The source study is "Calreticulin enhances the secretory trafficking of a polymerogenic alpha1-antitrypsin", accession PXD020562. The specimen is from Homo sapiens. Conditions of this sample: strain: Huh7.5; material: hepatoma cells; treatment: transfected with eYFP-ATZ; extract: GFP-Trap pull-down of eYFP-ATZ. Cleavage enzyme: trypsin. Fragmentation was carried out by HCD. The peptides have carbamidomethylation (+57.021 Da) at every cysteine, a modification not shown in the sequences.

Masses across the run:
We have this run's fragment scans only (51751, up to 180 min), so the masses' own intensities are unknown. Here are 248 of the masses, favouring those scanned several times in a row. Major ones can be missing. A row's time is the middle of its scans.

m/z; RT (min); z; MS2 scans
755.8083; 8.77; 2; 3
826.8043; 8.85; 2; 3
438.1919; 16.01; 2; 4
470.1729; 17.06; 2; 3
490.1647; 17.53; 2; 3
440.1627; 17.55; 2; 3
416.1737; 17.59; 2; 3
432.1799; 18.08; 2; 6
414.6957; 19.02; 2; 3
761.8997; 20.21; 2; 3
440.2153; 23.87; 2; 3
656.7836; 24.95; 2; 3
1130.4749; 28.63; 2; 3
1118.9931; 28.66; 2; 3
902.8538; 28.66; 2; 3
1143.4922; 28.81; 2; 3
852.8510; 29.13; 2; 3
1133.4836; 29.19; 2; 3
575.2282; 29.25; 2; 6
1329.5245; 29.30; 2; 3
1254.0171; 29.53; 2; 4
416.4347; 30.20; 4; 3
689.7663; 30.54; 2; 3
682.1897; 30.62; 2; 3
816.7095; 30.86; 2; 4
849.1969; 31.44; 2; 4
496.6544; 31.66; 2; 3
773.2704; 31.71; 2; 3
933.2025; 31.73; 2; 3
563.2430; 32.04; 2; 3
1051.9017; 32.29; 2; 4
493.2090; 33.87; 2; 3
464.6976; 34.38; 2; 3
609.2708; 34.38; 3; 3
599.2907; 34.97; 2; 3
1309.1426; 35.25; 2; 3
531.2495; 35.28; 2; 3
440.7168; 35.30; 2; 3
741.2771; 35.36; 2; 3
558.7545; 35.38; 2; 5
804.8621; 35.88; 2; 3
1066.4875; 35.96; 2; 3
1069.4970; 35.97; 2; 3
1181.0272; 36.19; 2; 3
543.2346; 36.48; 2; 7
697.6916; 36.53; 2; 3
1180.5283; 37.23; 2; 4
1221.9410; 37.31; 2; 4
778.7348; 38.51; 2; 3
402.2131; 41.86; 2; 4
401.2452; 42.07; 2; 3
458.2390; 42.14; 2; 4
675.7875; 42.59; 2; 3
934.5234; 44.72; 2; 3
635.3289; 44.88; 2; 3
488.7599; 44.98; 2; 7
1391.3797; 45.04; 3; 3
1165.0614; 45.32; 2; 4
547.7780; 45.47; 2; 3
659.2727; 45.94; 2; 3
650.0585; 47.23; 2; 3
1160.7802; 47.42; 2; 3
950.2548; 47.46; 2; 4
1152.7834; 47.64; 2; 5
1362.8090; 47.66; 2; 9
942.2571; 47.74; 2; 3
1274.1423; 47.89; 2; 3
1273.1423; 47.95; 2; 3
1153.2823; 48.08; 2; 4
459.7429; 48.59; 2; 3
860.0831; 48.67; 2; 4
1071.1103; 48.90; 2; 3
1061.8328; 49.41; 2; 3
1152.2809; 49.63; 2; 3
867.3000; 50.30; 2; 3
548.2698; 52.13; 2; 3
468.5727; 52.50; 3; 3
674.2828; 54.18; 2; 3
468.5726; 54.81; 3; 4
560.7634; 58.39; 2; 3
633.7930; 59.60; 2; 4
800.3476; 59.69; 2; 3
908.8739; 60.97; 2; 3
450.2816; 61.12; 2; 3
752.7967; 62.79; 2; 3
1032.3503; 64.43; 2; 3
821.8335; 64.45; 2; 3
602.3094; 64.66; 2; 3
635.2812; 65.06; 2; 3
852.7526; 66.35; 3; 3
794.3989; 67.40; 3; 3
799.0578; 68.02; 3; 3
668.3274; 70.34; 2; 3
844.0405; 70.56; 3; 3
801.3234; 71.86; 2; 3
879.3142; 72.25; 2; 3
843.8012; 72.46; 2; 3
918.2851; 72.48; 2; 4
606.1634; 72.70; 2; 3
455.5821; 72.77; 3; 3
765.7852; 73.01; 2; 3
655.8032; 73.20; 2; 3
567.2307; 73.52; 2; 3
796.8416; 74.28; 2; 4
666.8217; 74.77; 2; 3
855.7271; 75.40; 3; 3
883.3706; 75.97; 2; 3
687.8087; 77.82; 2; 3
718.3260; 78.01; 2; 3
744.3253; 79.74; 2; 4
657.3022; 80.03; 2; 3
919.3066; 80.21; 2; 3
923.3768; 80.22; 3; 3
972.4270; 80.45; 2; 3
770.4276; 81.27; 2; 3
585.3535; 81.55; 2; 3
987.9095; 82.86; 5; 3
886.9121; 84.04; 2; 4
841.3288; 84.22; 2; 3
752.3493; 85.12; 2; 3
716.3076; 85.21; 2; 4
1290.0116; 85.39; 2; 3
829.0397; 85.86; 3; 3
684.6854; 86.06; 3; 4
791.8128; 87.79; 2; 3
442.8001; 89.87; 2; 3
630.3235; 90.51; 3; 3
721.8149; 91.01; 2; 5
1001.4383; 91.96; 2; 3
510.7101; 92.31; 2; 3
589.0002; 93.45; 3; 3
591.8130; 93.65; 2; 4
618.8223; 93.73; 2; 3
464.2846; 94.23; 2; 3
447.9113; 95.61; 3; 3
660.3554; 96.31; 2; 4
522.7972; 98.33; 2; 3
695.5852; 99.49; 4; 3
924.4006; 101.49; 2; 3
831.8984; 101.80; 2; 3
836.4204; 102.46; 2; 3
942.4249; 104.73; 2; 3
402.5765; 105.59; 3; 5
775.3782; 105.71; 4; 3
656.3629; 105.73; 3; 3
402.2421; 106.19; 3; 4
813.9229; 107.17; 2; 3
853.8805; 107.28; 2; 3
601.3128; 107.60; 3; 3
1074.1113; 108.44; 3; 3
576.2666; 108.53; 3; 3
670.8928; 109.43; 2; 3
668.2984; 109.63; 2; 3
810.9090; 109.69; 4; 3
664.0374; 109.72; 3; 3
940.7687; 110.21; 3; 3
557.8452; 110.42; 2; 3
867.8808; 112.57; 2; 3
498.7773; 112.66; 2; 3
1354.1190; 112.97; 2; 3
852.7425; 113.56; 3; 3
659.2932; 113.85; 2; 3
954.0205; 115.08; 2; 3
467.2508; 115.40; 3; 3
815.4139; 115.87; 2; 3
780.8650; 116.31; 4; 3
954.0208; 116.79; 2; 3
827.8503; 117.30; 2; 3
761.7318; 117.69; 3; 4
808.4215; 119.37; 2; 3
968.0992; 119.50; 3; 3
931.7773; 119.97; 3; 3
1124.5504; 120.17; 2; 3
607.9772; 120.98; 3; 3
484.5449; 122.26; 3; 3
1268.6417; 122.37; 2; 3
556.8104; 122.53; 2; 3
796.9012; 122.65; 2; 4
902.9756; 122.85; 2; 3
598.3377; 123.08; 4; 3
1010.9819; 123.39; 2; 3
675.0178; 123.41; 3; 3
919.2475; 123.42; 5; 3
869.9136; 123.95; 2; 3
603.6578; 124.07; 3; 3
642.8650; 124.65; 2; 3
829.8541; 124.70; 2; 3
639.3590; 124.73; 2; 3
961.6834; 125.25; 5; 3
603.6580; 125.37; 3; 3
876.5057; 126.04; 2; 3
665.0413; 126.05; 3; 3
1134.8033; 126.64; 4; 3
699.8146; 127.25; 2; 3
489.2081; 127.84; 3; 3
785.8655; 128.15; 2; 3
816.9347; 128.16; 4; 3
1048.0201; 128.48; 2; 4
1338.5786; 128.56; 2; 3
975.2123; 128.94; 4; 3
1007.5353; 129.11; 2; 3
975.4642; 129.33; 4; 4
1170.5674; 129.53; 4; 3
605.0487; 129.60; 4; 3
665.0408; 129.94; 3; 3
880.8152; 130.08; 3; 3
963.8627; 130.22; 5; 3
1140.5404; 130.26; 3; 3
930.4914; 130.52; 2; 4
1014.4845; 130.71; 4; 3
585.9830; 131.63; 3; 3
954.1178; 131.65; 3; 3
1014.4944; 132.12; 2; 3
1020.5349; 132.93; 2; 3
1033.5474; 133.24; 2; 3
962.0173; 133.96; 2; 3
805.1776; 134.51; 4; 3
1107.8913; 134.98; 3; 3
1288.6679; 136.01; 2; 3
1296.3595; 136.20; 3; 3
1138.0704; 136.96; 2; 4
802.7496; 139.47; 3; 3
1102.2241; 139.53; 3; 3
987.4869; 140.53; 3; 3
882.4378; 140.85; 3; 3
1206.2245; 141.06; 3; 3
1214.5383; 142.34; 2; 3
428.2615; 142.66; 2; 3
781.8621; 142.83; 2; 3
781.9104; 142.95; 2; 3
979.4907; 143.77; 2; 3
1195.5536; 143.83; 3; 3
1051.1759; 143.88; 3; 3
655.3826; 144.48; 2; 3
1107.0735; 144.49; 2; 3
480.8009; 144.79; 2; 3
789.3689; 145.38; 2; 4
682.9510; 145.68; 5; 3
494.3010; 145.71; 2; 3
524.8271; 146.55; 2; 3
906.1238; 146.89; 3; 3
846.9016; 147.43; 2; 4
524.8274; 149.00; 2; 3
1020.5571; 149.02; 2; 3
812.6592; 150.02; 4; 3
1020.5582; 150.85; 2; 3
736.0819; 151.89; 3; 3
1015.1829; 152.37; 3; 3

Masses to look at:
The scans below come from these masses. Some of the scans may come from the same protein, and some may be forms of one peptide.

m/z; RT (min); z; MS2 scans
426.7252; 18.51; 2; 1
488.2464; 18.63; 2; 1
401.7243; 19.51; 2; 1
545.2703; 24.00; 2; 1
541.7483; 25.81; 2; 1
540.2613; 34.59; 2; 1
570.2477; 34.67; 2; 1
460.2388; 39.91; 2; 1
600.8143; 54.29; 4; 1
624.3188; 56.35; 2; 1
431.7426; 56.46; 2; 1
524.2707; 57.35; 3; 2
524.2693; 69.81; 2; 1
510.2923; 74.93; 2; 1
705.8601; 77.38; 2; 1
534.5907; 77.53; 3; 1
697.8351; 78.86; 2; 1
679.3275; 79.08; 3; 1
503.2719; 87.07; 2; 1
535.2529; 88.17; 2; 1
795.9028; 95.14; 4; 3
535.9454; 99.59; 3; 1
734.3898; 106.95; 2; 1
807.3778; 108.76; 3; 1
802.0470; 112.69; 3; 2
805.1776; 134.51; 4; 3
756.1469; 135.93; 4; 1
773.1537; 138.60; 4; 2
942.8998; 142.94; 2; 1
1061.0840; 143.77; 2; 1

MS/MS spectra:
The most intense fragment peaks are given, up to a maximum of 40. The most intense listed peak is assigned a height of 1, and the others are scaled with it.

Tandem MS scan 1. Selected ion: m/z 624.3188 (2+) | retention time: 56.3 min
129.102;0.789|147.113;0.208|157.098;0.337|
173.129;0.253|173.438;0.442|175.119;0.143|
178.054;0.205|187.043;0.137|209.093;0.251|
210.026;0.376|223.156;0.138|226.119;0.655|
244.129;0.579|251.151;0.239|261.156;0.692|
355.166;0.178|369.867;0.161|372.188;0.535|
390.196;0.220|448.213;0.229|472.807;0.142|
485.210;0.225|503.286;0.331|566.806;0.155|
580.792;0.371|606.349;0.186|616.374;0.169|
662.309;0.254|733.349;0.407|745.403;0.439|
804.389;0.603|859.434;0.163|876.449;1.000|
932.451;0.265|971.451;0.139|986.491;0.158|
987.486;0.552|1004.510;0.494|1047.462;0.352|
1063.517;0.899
Fragment ions:
- y(1)-H2O, 129.102
- y(1), 147.113
- b(2)-H2O, 226.119
- b(2), 244.129
- y(2), 261.156
- b(3)-NH3, 355.166
- b(3), 372.188
- y(3), 390.196
- y(4), 503.286
- y(9)++, 566.806
- y(5), 616.374
- y(6), 745.403
- y(7)-NH3, 859.434
- y(7), 876.449
- y(8)-H2O, 986.491
- b(8), 987.486
- y(8), 1004.510
Rank 1: DKQMELLENK
Estimated probability: 0.99
Competing matches: -
Source protein: Protein HTATIP2 (HTATIP2, Q9BUP3)

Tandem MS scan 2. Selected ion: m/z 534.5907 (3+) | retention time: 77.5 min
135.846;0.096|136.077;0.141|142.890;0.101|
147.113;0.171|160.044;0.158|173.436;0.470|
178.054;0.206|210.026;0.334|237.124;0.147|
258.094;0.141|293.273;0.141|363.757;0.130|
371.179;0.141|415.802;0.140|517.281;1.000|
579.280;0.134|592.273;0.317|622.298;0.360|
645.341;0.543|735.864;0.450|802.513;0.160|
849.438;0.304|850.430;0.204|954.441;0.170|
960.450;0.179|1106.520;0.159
Fragment ions:
- y(1), 147.113
- y(4), 517.281
- y(11)++, 622.298
- y(6), 645.341
- y(14)++, 735.864
- y(8), 849.438
- y(10), 1106.520
Rank 1: MGLGHEQGFGAPCLK
Estimated probability: 0.99
Competing matches: -
Source protein: Testin (TES, Q9UGI8)

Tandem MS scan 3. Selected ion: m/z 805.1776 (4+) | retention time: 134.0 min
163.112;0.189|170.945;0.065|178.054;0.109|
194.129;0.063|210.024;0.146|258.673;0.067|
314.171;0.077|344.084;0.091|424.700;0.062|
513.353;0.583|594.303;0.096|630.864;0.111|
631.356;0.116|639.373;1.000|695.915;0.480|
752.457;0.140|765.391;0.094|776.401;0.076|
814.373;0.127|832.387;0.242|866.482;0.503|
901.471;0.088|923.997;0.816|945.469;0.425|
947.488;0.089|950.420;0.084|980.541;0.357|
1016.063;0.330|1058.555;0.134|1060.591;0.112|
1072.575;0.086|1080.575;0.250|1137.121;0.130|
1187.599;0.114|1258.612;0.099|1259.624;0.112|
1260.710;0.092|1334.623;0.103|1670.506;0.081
Fragment ions: none
Rank 1: unassigned

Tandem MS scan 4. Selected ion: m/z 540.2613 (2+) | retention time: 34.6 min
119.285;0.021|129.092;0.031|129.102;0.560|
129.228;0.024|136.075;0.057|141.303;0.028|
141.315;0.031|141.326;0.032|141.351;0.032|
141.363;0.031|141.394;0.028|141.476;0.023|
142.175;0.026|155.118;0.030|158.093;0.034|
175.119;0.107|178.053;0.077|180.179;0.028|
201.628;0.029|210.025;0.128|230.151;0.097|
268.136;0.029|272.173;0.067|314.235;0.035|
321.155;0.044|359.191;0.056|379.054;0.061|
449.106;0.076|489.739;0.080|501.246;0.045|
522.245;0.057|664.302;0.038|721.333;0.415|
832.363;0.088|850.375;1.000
Fragment ions:
- imm. Y, 136.075
- y(1)-NH3, 158.093
- y(1), 175.119
- b(2), 230.151
- y(2)-NH3, 321.155
- b(3), 359.191
- y(7)++, 489.739
- y(3), 501.246
- y(4), 664.302
- y(5), 721.333
- y(6)-H2O, 832.363
- y(6), 850.375
Rank 1: TKEGYYYR
Estimated probability: 0.99
Competing matches: -
Source protein: Asparagine synthetase [glutamine-hydrolyzing] (ASNS, P08243)

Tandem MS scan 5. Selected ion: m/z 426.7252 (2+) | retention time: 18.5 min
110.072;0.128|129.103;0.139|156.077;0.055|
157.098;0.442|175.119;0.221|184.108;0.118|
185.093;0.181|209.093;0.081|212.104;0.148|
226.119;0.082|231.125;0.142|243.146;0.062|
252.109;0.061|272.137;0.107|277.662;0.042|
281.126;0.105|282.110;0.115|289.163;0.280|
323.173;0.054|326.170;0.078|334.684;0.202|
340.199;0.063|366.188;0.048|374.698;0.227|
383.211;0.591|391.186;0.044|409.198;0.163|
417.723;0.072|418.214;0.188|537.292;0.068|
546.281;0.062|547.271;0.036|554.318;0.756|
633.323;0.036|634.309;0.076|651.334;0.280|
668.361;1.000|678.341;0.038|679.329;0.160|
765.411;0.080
Fragment ions:
- imm. H, 110.072
- a(2), 157.098
- y(1), 175.119
- internal PN-CO, 184.108
- b(2), 185.093
- internal PN, 212.104
- internal NK, 243.146
- internal HN, 252.109
- y(2)-NH3, 272.137
- y(4)++, 277.662
- b(3)-H2O, 281.126
- b(3)-NH3, 282.110
- y(2), 289.163
- y(5)-NH3++, 326.170
- y(5)++, 334.684
- internal PNK, 340.199
- y(6)-NH3++, 374.698
- y(6)++, 383.211
- y(3)-NH3, 409.198
- prec-H2O++, 417.723
- prec-NH3++, 418.214
- y(4)-NH3, 537.292
- b(5)-H2O, 546.281
- y(4), 554.318
- y(5)-NH3, 651.334
- y(5), 668.361
- b(6), 678.341
- y(6), 765.411
Rank 1: SPNKHNR
Estimated probability: 0.99
Competing matches: -
Source protein: Elongation factor 2 (EEF2, P13639)

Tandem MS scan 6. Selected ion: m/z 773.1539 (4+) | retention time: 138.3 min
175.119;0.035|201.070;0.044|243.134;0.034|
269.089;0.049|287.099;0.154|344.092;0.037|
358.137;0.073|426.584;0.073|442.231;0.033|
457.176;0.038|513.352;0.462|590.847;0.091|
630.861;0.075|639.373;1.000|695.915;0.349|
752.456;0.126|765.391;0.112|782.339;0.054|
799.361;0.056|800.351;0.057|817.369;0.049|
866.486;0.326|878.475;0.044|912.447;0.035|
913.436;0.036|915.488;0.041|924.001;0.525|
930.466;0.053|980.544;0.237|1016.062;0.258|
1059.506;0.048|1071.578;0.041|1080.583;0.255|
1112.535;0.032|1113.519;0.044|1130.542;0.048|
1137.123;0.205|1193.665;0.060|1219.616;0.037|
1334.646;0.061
Fragment ions: none
Rank 1: no peptide assigned

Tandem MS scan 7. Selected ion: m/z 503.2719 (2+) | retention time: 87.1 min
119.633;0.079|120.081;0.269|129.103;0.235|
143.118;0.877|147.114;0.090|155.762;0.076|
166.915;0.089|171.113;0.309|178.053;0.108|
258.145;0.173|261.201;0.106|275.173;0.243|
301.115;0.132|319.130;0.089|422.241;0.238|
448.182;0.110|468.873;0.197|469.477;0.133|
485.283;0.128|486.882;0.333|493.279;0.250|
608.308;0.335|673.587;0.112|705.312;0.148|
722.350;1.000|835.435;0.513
Fragment ions:
- imm. F, 120.081
- y(1)-H2O, 129.103
- a(2), 143.118
- y(1), 147.114
- b(2), 171.113
- y(2)-NH3, 258.145
- y(2), 275.173
- internal NDA, 301.115
- y(3), 422.241
- internal NDAF, 448.182
- y(4), 493.279
- y(5), 608.308
- y(6), 722.350
- y(7), 835.435
Rank 1: GLLNDAFQK
Estimated probability: 0.99
Competing matches: -
Source protein: Bifunctional epoxide hydrolase 2 (EPHX2, P34913)

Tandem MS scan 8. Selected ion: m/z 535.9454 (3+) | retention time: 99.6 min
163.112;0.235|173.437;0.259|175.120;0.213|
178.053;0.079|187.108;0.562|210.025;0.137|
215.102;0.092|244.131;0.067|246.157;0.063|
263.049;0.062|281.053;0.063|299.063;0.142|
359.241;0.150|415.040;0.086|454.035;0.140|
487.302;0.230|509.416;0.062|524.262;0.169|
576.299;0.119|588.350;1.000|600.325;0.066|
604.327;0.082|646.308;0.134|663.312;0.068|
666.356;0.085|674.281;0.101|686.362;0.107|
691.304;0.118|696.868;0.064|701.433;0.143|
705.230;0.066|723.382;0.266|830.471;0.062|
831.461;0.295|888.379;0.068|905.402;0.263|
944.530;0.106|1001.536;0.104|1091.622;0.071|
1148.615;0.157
Fragment ions:
- y(1), 175.120
- a(2), 187.108
- b(2), 215.102
- internal DK, 244.131
- y(2), 246.157
- y(3), 359.241
- y(4), 487.302
- y(5), 588.350
- y(6), 701.433
- y(7), 830.471
- b(8)-NH3, 888.379
- b(8), 905.402
- y(8), 944.530
- y(9), 1001.536
- y(10), 1148.615
Rank 1: DVDKFGNEITQLAR
Estimated probability: 0.99
Competing matches: -
Source protein: Nuclear protein localization protein 4 homolog (NPLOC4, Q8TAT6)

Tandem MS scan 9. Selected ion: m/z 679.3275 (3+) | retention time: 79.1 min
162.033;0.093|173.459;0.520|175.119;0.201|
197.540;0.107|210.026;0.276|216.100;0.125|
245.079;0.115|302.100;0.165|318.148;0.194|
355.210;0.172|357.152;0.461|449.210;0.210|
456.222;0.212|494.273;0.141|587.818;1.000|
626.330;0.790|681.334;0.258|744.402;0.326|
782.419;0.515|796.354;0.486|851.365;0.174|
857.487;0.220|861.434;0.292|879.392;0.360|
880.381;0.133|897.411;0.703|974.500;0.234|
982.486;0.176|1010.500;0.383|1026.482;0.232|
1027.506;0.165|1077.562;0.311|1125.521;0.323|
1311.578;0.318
Fragment ions:
- internal DE, 245.079
- internal DEG, 302.100
- b(3), 355.210
- y(3), 357.152
- b(8)++, 449.210
- y(4), 456.222
- y(6), 626.330
- b(6), 681.334
- y(8), 782.419
- b(7), 796.354
- b(8)-H2O, 879.392
- b(8)-NH3, 880.381
- b(8), 897.411
- b(9), 1010.500
- y(10), 1026.482
- b(10), 1125.521
- b(12), 1311.578
Rank 1: RPTPNDDTLDEGVGLVHSN
Estimated probability: 0.99
Competing matches: -
Source protein: Hydroxymethylglutaryl-CoA synthase, cytoplasmic (HMGCS1, Q01581)

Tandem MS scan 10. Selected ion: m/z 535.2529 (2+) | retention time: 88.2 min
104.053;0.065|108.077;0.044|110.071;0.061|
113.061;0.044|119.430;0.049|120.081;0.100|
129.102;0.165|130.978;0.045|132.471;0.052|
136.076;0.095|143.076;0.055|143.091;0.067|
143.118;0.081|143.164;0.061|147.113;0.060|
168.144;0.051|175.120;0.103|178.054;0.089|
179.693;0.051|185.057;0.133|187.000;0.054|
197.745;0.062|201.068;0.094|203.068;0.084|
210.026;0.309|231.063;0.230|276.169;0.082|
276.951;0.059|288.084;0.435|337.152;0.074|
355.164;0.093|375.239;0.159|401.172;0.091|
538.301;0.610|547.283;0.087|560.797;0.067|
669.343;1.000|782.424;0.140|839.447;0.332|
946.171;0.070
Fragment ions:
- imm. M, 104.053
- imm. Y, 136.076
- y(1), 175.120
- a(2), 203.068
- b(2), 231.063
- y(2), 276.169
- b(3), 288.084
- y(3), 375.239
- b(4), 401.172
- y(4), 538.301
- y(5), 669.343
- y(6), 782.424
- y(7), 839.447
Rank 1: DDGLMYVTR
Estimated probability: 0.99
Competing matches: -
Source protein: Arylacetamide deacetylase (AADAC, P22760) (or a close relative)

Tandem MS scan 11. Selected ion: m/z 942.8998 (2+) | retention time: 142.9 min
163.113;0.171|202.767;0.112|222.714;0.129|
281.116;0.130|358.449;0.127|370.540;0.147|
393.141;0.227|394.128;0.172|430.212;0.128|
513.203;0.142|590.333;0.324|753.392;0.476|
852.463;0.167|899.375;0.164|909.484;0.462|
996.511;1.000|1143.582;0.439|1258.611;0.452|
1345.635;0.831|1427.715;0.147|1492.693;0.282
Fragment ions:
- y(2), 281.116
- b(4), 430.212
Rank 1: VWGSPGGEGTGDLDEFDF
Estimated probability: 0.60
Competing matches: -
Source protein: Protein OS-9 (OS9, Q13438), if the peptide is right

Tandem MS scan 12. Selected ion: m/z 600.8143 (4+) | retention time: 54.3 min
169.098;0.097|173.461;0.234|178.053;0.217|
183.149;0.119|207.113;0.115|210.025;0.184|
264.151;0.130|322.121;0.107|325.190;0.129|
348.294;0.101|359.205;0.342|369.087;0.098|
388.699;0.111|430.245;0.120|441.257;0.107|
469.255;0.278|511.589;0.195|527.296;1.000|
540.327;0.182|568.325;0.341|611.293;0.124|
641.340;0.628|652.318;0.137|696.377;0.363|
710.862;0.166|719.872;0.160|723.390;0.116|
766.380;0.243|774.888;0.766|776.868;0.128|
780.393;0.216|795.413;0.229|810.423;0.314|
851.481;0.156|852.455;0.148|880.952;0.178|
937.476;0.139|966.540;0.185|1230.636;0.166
Fragment ions: none
Rank 1: no peptide assigned

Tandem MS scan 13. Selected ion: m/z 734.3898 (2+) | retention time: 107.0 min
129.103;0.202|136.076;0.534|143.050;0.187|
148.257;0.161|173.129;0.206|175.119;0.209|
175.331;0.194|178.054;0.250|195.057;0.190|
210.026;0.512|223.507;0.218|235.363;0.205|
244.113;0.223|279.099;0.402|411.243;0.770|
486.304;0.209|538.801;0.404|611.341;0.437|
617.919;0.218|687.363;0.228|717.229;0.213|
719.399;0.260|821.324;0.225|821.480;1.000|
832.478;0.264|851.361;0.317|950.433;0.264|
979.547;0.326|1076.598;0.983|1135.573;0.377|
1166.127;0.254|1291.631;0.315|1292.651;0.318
Fragment ions:
- y(1)-H2O, 129.103
- imm. Y, 136.076
- b(2), 279.099
- y(9)++, 538.801
- y(6), 719.399
- y(7), 832.478
- y(8), 979.547
- y(9), 1076.598
Rank 1: YDLPFITDEVKK
Estimated probability: 0.90
Competing matches: -
Source protein: Microsomal triglyceride transfer protein large subunit (MTTP, P55157)

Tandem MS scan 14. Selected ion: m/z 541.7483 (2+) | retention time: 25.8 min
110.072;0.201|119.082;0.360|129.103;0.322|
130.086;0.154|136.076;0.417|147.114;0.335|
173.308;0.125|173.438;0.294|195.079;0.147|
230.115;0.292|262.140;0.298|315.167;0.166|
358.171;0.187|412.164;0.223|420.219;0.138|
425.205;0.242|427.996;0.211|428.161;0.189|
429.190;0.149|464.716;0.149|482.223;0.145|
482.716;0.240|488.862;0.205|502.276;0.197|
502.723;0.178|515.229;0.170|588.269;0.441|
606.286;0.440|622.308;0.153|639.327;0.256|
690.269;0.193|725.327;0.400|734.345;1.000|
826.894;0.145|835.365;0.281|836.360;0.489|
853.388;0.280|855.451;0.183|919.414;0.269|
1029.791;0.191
Fragment ions:
- imm. H, 110.072
- y(1)-H2O, 129.103
- y(1)-NH3, 130.086
- imm. Y, 136.076
- y(1), 147.114
- b(2), 230.115
- y(2), 262.140
- b(3), 358.171
- y(3), 425.205
- internal QHY, 429.190
- y(7)-H2O++, 482.223
- y(7)-NH3++, 482.716
- y(4), 588.269
- y(5), 725.327
- y(6)-NH3, 836.360
- y(6), 853.388
Rank 1: TQQHYYDK
Estimated probability: 0.99
Competing matches: -
Source protein: Glycogen phosphorylase, liver form (PYGL, P06737)

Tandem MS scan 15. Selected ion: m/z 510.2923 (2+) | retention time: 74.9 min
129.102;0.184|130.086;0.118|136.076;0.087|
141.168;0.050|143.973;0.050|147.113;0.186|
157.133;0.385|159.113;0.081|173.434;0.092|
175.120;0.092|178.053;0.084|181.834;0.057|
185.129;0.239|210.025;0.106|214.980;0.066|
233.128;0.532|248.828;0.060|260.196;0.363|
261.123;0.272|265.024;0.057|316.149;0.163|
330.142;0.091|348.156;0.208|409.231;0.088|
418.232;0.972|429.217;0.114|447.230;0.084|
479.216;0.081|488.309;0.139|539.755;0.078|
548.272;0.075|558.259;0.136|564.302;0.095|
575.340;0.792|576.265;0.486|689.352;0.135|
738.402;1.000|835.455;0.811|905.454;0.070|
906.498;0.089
Fragment ions:
- y(1)-H2O, 129.102
- y(1)-NH3, 130.086
- imm. Y, 136.076
- y(1), 147.113
- a(2), 157.133
- b(2), 185.129
- internal PY-CO, 233.128
- y(2), 260.196
- internal PY, 261.123
- internal SVE, 316.149
- internal PYS, 348.156
- y(7)-H2O++, 409.231
- y(7)++, 418.232
- internal YSVE, 479.216
- y(4), 488.309
- y(5), 575.340
- internal PYSVE, 576.265
- internal PYSVEI, 689.352
- y(6), 738.402
- y(7), 835.455
- y(8), 906.498
Rank 1: IAPYSVEIK
Estimated probability: 0.99
Competing matches: -
Source protein: DNA-dependent protein kinase catalytic subunit (PRKDC, P78527)

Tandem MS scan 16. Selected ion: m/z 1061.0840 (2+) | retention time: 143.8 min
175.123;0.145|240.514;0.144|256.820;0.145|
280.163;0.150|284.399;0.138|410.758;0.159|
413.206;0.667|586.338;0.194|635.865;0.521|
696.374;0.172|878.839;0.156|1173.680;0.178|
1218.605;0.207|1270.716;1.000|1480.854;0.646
Fragment ions:
- b(4), 413.206
- y(11)++, 635.865
- y(10), 1173.680
- y(11), 1270.716
- y(13), 1480.854
Rank 1: DLPSLDPLPPYILAEAQLR
Estimated probability: 0.60
Competing matches: -
Source protein: Cytoplasmic tRNA 2-thiolation protein 2 (CTU2, Q2VPK5), if the peptide is right

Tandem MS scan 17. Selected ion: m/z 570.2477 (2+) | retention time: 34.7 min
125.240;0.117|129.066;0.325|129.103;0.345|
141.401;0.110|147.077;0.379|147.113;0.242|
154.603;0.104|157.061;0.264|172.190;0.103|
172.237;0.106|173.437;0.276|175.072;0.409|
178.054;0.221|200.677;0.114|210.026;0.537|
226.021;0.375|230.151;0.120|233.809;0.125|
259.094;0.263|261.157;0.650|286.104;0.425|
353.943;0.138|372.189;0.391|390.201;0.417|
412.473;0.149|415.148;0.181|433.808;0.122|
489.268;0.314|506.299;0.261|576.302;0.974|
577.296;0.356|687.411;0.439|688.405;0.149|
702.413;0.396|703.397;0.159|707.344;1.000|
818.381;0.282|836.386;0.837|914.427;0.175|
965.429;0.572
Fragment ions:
- y(1)-H2O, 129.103
- a(2), 147.077
- y(1), 147.113
- b(2)-H2O, 157.061
- b(2), 175.072
- internal EE, 259.094
- y(2), 261.157
- b(3)-H2O, 286.104
- y(3)-H2O, 372.189
- y(3), 390.201
- b(4)-H2O, 415.148
- y(4), 489.268
- y(5), 576.302
- y(6), 707.344
- y(7)-H2O, 818.381
- y(7), 836.386
- y(8), 965.429
Rank 1: SSEEMSVENK
Estimated probability: 0.99
Competing matches: -
Source protein: Serine/threonine-protein phosphatase 4 regulatory subunit 1 (PPP4R1, Q8TF05)

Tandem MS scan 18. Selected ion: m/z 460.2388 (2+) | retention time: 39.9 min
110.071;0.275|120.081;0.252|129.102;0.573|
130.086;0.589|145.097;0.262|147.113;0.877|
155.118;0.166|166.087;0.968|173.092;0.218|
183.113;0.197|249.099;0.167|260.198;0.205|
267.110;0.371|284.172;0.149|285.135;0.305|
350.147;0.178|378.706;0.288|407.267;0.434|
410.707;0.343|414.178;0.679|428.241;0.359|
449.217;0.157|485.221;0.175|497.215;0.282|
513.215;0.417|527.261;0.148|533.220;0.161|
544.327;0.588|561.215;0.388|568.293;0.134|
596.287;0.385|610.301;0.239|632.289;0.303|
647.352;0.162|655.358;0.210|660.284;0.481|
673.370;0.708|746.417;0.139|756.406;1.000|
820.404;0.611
Fragment ions:
- imm. H, 110.071
- imm. F, 120.081
- y(1)-H2O, 129.102
- y(1)-NH3, 130.086
- y(1), 147.113
- b(2)-CH4SO, 183.113
- internal EH-H2O, 249.099
- y(2), 260.198
- internal EH, 267.110
- internal HF, 285.135
- y(6)-CH4SO++, 378.706
- y(3), 407.267
- y(6)++, 410.707
- internal EHF, 414.178
- prec-CH4SO++, 428.241
- b(4)-CH4SO, 449.217
- a(4), 485.221
- b(4), 513.215
- internal EHFI, 527.261
- y(4), 544.327
- internal M(ox)EHF, 561.215
- b(5)-CH4SO, 596.287
- a(5), 632.289
- y(5)-H2O, 655.358
- b(5), 660.284
- y(5), 673.370
- y(6)-CH4SO, 756.406
- y(6), 820.404
Rank 1: VM(ox)EHFIK
Estimated probability: 0.99
Competing matches: -
Source protein: Endoplasmic reticulum chaperone BiP (HSPA5, P11021)

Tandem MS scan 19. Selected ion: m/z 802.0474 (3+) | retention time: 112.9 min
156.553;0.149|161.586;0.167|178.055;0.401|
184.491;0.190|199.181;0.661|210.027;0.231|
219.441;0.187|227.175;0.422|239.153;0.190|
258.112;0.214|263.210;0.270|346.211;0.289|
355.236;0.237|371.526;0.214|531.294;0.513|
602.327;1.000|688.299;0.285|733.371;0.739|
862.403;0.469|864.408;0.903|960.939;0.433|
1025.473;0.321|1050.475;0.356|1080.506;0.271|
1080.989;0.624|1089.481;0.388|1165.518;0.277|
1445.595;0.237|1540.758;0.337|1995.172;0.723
Fragment ions:
- a(2), 199.181
- b(2), 227.175
- internal QE, 258.112
- y(3), 346.211
- b(3), 355.236
- y(5), 531.294
- y(6), 602.327
- y(13)-NH3++, 688.299
- y(7), 733.371
- y(8), 864.408
- y(17)++, 960.939
- y(18)++, 1025.473
- y(10), 1050.475
- y(19)-NH3++, 1080.989
- y(19)++, 1089.481
- y(11), 1165.518
- b(13), 1540.758
Rank 1: ILQEYVEHQVDDAMMANAAQK
Estimated probability: 0.99
Competing matches: -
Source protein: Asparagine synthetase [glutamine-hydrolyzing] (ASNS, P08243)

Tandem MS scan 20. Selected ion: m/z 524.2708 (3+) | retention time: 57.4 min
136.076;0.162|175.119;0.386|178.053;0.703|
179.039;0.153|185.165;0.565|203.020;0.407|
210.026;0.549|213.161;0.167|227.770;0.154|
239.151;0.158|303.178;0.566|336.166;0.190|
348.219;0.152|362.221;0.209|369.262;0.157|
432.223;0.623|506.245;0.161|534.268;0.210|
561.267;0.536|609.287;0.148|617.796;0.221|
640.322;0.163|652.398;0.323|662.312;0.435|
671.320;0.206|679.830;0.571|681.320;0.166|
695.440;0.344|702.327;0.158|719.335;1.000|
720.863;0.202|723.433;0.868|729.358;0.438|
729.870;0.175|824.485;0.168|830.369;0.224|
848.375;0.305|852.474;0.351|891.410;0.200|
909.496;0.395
Fragment ions:
- y(1), 175.119
- a(2), 185.165
- b(2), 213.161
- y(3), 303.178
- b(6)++, 362.221
- b(3), 369.262
- y(4), 432.223
- y(5), 561.267
- b(5), 652.398
- y(6), 662.312
- y(12)-NH3++, 671.320
- y(12)++, 679.830
- a(6), 695.440
- y(7), 719.335
- b(6), 723.433
- y(13)++, 729.358
- a(7), 824.485
- y(8)-H2O, 830.369
- y(8), 848.375
- b(7), 852.474
- b(8), 909.496
Rank 1: IVRPWAEGTEEGAR
Estimated probability: 0.99
Competing matches: -
Source protein: Protein OS-9 (OS9, Q13438)

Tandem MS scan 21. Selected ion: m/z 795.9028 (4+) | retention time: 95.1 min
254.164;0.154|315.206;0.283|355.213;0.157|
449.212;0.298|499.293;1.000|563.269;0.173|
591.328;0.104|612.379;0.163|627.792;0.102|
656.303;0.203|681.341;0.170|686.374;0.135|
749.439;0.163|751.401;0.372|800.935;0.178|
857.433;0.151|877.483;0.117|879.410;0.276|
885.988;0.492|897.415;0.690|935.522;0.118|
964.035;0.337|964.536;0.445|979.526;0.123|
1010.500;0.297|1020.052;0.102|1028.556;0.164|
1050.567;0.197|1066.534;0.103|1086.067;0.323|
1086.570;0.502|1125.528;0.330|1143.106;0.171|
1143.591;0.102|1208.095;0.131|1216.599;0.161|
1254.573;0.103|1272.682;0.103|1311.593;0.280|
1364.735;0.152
Against scan 9, the neutral mass is about 1144.62 Da heavier. The peaks in common include scan 9's b(3), b(6), b(8), b(8)++, b(9), b(10) and b(12).
Fragment ions:
- b(2), 254.164
- y(3), 315.206
- b(3), 355.213
- b(8)++, 449.212
- y(5), 499.293
- b(10)++, 563.269
- y(6), 612.379
- b(11)++, 627.792
- b(12)++, 656.303
- b(6), 681.341
- y(7), 749.439
- y(14)++, 751.401
- y(15)++, 800.935
- y(17)-NH3++, 877.483
- b(8)-H2O, 879.410
- y(17)++, 885.988
- b(8), 897.415
- y(18)++, 935.522
- y(19)++, 964.035
- y(19)++ 13C, 964.536
- y(9), 979.526
- b(9), 1010.500
- y(20)++, 1028.556
- y(10), 1050.567
- y(21)++, 1086.067
- y(21)++ 13C, 1086.570
- b(10), 1125.528
- b(23)-NH3++, 1208.095
- b(23)++, 1216.599
- b(11), 1254.573
- b(12), 1311.593
- y(13), 1364.735
Rank 1: RPTPNDDTLDEGVGLVHSNIATEHIPSPAK
Estimated probability: 0.99
Competing matches: -
Source protein: Hydroxymethylglutaryl-CoA synthase, cytoplasmic (HMGCS1, Q01581)

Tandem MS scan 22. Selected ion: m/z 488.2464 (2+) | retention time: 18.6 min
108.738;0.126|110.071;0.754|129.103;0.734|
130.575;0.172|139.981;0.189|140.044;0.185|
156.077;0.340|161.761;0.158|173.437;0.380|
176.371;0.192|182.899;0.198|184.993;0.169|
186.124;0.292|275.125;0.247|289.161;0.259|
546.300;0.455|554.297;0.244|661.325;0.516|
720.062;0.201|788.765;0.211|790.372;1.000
Fragment ions:
- b(2), 186.124
- y(2), 289.161
- y(4), 546.300
- y(5), 661.325
- y(6), 790.372
Rank 1: GKEDKENR
Estimated probability: 0.99
Competing matches: -
Source protein: E3 ubiquitin-protein ligase HUWE1 (HUWE1, Q7Z6Z7)

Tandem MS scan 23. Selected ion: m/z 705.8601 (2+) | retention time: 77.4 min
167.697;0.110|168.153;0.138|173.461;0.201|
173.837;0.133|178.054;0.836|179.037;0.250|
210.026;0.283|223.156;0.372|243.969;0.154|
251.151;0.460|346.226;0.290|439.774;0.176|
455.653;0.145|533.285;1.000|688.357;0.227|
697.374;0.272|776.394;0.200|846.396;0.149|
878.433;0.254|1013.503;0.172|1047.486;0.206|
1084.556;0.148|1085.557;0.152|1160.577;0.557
Fragment ions:
- a(2), 223.156
- b(2), 251.151
- b(3)-H2O, 346.226
- y(4), 533.285
- y(7), 846.396
- b(8), 878.433
- y(9), 1047.486
- y(10), 1160.577
Rank 1: HLLNSPTDPFNR
Estimated probability: 0.90
Competing matches: -
Source protein: Ubiquitin conjugation factor E4 B (UBE4B, O95155)

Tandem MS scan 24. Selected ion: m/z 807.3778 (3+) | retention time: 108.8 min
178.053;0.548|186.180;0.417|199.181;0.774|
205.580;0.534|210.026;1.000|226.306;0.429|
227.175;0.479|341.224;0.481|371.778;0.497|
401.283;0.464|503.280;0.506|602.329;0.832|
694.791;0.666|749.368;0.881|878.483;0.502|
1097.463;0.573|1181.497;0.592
Relative to scan 19, this peptide measures about 15.99 Da heavier. Recurring here: scan 19's b(2) and y(6). Moved by the same mass, divided by the ion's charge: that scan's y(7) to 749.368, y(11) to 1181.497, y(19)++ to 1097.463.
Fragment ions:
- a(2), 199.181
- b(2), 227.175
- y(6), 602.329
- y(7), 749.368
- y(19)++, 1097.463
- y(11), 1181.497
Rank 1: ILQEYVEHQVDDAMM(ox)ANAAQK
Estimated probability: 0.55
Competing matches: ILQEYVEHQVDDAM(ox)MANAAQK (confidence 0.05)
Source protein: Asparagine synthetase [glutamine-hydrolyzing] (ASNS, P08243), if the peptide is right

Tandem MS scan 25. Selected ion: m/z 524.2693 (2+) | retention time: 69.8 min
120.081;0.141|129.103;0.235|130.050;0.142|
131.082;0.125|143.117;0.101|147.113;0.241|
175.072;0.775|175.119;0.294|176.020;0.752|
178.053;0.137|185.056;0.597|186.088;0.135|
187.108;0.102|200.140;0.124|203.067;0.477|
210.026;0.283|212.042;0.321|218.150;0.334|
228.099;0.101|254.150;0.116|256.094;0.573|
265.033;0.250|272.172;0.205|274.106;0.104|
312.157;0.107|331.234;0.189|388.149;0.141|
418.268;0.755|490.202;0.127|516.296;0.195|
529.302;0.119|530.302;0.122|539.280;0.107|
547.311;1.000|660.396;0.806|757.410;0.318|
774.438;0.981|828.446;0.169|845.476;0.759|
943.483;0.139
Fragment ions:
- y(1)-H2O, 129.103
- y(1), 147.113
- a(2), 175.072
- b(2)-H2O, 185.056
- internal AN, 186.088
- y(2)-H2O, 200.140
- b(2), 203.067
- y(2), 218.150
- b(3)-H2O, 256.094
- b(3), 274.106
- y(3), 331.234
- b(4), 388.149
- y(4), 418.268
- y(5)-H2O, 529.302
- y(5), 547.311
- y(6), 660.396
- y(7)-NH3, 757.410
- y(7), 774.438
- y(8)-NH3, 828.446
- y(8), 845.476
Rank 1: DSANLESLAK
Estimated probability: 0.99
Competing matches: -
Source protein: Dual specificity protein phosphatase 9 (DUSP9, Q99956)

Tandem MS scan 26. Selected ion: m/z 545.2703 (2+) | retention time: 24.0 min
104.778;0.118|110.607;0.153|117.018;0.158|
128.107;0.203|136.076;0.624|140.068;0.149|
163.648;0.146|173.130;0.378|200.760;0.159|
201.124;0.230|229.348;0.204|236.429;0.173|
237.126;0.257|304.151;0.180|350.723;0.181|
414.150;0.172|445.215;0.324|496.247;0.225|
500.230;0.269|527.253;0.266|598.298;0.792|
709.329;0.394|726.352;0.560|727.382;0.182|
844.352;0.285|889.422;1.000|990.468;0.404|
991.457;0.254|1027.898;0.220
Fragment ions:
- imm. Y, 136.076
- a(2), 173.130
- b(2), 201.124
- y(7)++, 445.215
- internal YQAH, 500.230
- y(4), 527.253
- y(5), 598.298
- y(6)-NH3, 709.329
- y(6), 726.352
- y(7), 889.422
- y(8), 990.468
Rank 1: VTYQAHQDK
Estimated probability: 0.99
Competing matches: -
Source protein: Microsomal triglyceride transfer protein large subunit (MTTP, P55157)

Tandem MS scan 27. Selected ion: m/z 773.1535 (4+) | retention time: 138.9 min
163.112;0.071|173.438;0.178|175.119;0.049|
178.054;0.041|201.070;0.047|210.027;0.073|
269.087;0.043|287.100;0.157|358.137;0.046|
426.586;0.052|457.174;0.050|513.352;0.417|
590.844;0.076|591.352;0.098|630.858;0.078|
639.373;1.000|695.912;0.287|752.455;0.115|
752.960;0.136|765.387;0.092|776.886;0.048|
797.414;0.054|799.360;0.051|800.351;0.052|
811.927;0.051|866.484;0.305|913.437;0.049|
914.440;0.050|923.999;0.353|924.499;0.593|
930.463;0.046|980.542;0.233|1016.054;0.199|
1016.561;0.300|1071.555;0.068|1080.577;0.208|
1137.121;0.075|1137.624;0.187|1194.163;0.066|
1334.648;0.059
Fragment ions: none
Rank 1: not identified

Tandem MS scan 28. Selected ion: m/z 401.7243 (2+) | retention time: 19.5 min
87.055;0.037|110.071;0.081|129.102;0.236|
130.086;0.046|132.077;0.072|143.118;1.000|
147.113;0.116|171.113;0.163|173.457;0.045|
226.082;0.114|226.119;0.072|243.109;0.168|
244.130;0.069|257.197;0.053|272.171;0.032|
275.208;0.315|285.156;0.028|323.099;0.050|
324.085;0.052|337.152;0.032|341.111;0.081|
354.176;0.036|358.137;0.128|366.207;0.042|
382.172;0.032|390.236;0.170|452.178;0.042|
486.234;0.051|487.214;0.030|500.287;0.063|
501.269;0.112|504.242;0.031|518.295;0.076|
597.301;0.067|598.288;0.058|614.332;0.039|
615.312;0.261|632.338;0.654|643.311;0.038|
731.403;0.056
Fragment ions:
- imm. N, 87.055
- y(1)-H2O, 129.102
- y(1)-NH3, 130.086
- a(2), 143.118
- y(1), 147.113
- b(2), 171.113
- internal NQ, 243.109
- internal DK, 244.130
- y(2)-H2O, 257.197
- y(2), 275.208
- b(3), 285.156
- internal NQD, 358.137
- y(6)++, 366.207
- y(3), 390.236
- internal NQDK, 486.234
- y(4)-H2O, 500.287
- y(4)-NH3, 501.269
- y(4), 518.295
- y(5)-H2O, 614.332
- y(5)-NH3, 615.312
- y(5), 632.338
- y(6), 731.403
Rank 1: AVNQDKK
Estimated probability: 0.99
Competing matches: -
Source protein: Sarcoplasmic/endoplasmic reticulum calcium ATPase 2 (ATP2A2, P16615) (or a close relative)

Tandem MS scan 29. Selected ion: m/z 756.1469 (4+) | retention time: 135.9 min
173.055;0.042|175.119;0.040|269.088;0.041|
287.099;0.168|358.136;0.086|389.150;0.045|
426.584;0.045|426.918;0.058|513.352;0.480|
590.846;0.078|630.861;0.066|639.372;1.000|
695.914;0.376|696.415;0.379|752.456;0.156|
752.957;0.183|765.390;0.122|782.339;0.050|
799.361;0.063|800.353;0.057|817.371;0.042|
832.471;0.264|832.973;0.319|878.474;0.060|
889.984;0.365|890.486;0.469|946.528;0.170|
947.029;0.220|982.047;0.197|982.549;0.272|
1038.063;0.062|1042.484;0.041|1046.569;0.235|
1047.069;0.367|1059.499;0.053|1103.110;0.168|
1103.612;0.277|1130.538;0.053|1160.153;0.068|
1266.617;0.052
Fragment ions:
- b(2), 173.055
- y(1), 175.119
- b(3)-H2O, 269.088
- b(3), 287.099
- b(4), 358.136
- internal LDC, 389.150
- y(11)+++, 426.584
- y(11)+++ 13C, 426.918
- y(4), 513.352
- y(10)++, 590.846
- y(11)-NH3++, 630.861
- y(11)++, 639.372
- y(12)++, 695.914
- y(12)++ 13C, 696.415
- y(13)++, 752.456
- y(13)++ 13C, 752.957
- b(9)-H2O, 799.361
- b(9), 817.371
- y(14)++, 832.471
- y(14)++ 13C, 832.973
- y(15)++, 889.984
- y(15)++ 13C, 890.486
- y(16)++, 946.528
- y(16)++ 13C, 947.029
- y(17)++, 982.047
- y(17)++ 13C, 982.549
- y(18)-NH3++, 1038.063
- y(18)++, 1046.569
- y(18)++ 13C, 1047.069
- b(11), 1059.499
- y(19)++, 1103.110
- y(19)++ 13C, 1103.612
- b(12), 1130.538
Rank 1: DGNASGTTLLEALDCILPPTRPTDKPLR
Estimated probability: 0.99
Competing matches: -
Source protein: Elongation factor 1-alpha 1 (EEF1A1, P68104) (or a close relative)

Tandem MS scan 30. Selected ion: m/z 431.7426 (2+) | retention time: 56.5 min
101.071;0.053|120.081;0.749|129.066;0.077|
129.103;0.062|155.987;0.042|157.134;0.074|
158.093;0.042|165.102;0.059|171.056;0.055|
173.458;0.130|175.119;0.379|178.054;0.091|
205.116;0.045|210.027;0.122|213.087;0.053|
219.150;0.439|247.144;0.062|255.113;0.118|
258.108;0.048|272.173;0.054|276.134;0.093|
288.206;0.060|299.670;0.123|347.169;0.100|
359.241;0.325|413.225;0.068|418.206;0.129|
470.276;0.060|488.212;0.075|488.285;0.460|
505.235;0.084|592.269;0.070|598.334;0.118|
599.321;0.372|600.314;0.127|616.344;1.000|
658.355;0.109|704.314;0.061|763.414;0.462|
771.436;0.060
Fragment ions:
- imm. Q, 101.071
- imm. F, 120.081
- y(1)-NH3, 158.093
- y(1), 175.119
- a(2), 219.150
- b(2), 247.144
- internal QE, 258.108
- internal FQ, 276.134
- y(2), 288.206
- y(5)-H2O++, 299.670
- y(3), 359.241
- y(4)-H2O, 470.276
- y(4), 488.285
- y(5)-H2O, 598.334
- y(5)-NH3, 599.321
- y(5), 616.344
- y(6), 763.414
Rank 1: VFQEALR
Estimated probability: 0.99
Competing matches: -
Source protein: Protein unc-45 homolog A (UNC45A, Q9H3U1)

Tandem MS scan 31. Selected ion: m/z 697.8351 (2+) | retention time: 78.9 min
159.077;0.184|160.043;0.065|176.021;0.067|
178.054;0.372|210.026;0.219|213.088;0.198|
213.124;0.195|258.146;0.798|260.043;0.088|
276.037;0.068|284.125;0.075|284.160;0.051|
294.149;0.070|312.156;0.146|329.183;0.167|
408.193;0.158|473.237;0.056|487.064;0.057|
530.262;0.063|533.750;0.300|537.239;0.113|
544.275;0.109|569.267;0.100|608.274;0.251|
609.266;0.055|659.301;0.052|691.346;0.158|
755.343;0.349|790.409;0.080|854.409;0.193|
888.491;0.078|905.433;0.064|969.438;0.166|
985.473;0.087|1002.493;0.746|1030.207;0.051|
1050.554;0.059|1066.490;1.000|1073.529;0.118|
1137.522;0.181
Fragment ions:
- b(2), 159.077
- internal PD, 213.088
- b(3), 258.146
- internal APD, 284.125
- y(2), 294.149
- internal PDV, 312.156
- b(4), 329.183
- y(3), 408.193
- y(4)-CH4SO, 473.237
- internal PDVFA, 530.262
- y(9)++, 533.750
- y(4), 537.239
- y(5)-CH4SO, 544.275
- y(10)++, 569.267
- y(5), 608.274
- internal PDVFAE, 659.301
- y(6)-CH4SO, 691.346
- y(6), 755.343
- y(7)-CH4SO, 790.409
- y(7), 854.409
- y(8)-CH4SO, 905.433
- y(8), 969.438
- y(9)-CH4SO, 1002.493
- y(9), 1066.490
- y(10)-CH4SO, 1073.529
- y(10), 1137.522
Rank 1: TGVAPDVFAENM(ox)K
Estimated probability: 0.99
Competing matches: -
Source protein: Hydroxymethylglutaryl-CoA synthase, cytoplasmic (HMGCS1, Q01581)

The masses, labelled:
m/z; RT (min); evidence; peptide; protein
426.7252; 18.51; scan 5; SPNKHNR; EEF2
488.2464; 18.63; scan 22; GKEDKENR; HUWE1
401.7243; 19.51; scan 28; AVNQDKK; ATP2A2 (or a close relative)
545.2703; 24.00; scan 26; VTYQAHQDK; MTTP
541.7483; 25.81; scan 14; TQQHYYDK; PYGL
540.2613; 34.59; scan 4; TKEGYYYR; ASNS
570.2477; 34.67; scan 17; SSEEMSVENK; PPP4R1
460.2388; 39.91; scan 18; VM(ox)EHFIK; HSPA5
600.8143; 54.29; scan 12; unlabelled; -
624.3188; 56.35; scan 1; DKQMELLENK; HTATIP2
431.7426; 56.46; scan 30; VFQEALR; UNC45A
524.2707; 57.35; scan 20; IVRPWAEGTEEGAR; OS9
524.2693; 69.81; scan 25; DSANLESLAK; DUSP9
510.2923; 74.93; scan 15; IAPYSVEIK; PRKDC
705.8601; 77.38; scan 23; HLLNSPTDPFNR; UBE4B
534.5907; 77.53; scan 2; MGLGHEQGFGAPCLK; TES
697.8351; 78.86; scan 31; TGVAPDVFAENM(ox)K; HMGCS1
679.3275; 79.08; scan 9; RPTPNDDTLDEGVGLVHSN; HMGCS1
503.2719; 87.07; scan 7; GLLNDAFQK; EPHX2
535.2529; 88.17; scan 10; DDGLMYVTR; AADAC (or a close relative)
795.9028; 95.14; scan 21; RPTPNDDTLDEGVGLVHSNIATEHIPSPAK; HMGCS1
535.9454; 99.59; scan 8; DVDKFGNEITQLAR; NPLOC4
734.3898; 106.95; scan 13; YDLPFITDEVKK; MTTP
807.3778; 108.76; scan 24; ILQEYVEHQVDDAMM(ox)ANAAQK (uncertain); ASNS, if the peptide is right
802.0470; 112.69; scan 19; ILQEYVEHQVDDAMMANAAQK; ASNS
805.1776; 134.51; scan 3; unlabelled; -
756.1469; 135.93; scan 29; DGNASGTTLLEALDCILPPTRPTDKPLR; EEF1A1 (or a close relative)
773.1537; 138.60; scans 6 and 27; unlabelled; -
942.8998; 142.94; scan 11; VWGSPGGEGTGDLDEFDF (uncertain); OS9, if the peptide is right
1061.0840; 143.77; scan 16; DLPSLDPLPPYILAEAQLR (uncertain); CTU2, if the peptide is right

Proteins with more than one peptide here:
- Scans 4 and 19: 2 peptides of Asparagine synthetase [glutamine-hydrolyzing] (ASNS, P08243). These scans cover residues 484-504 and 512-519 of its 561 residues. Scan 24 may belong here too.
- Scans 9, 21 and 31: 3 peptides of Hydroxymethylglutaryl-CoA synthase, cytoplasmic (HMGCS1, Q01581). These scans cover residues 416-428 and 469-498 of its 520 residues.
- Scans 13 and 26: 2 peptides of Microsomal triglyceride transfer protein large subunit (MTTP, P55157). These scans cover residues 176-184 and 511-522 of its 894 residues.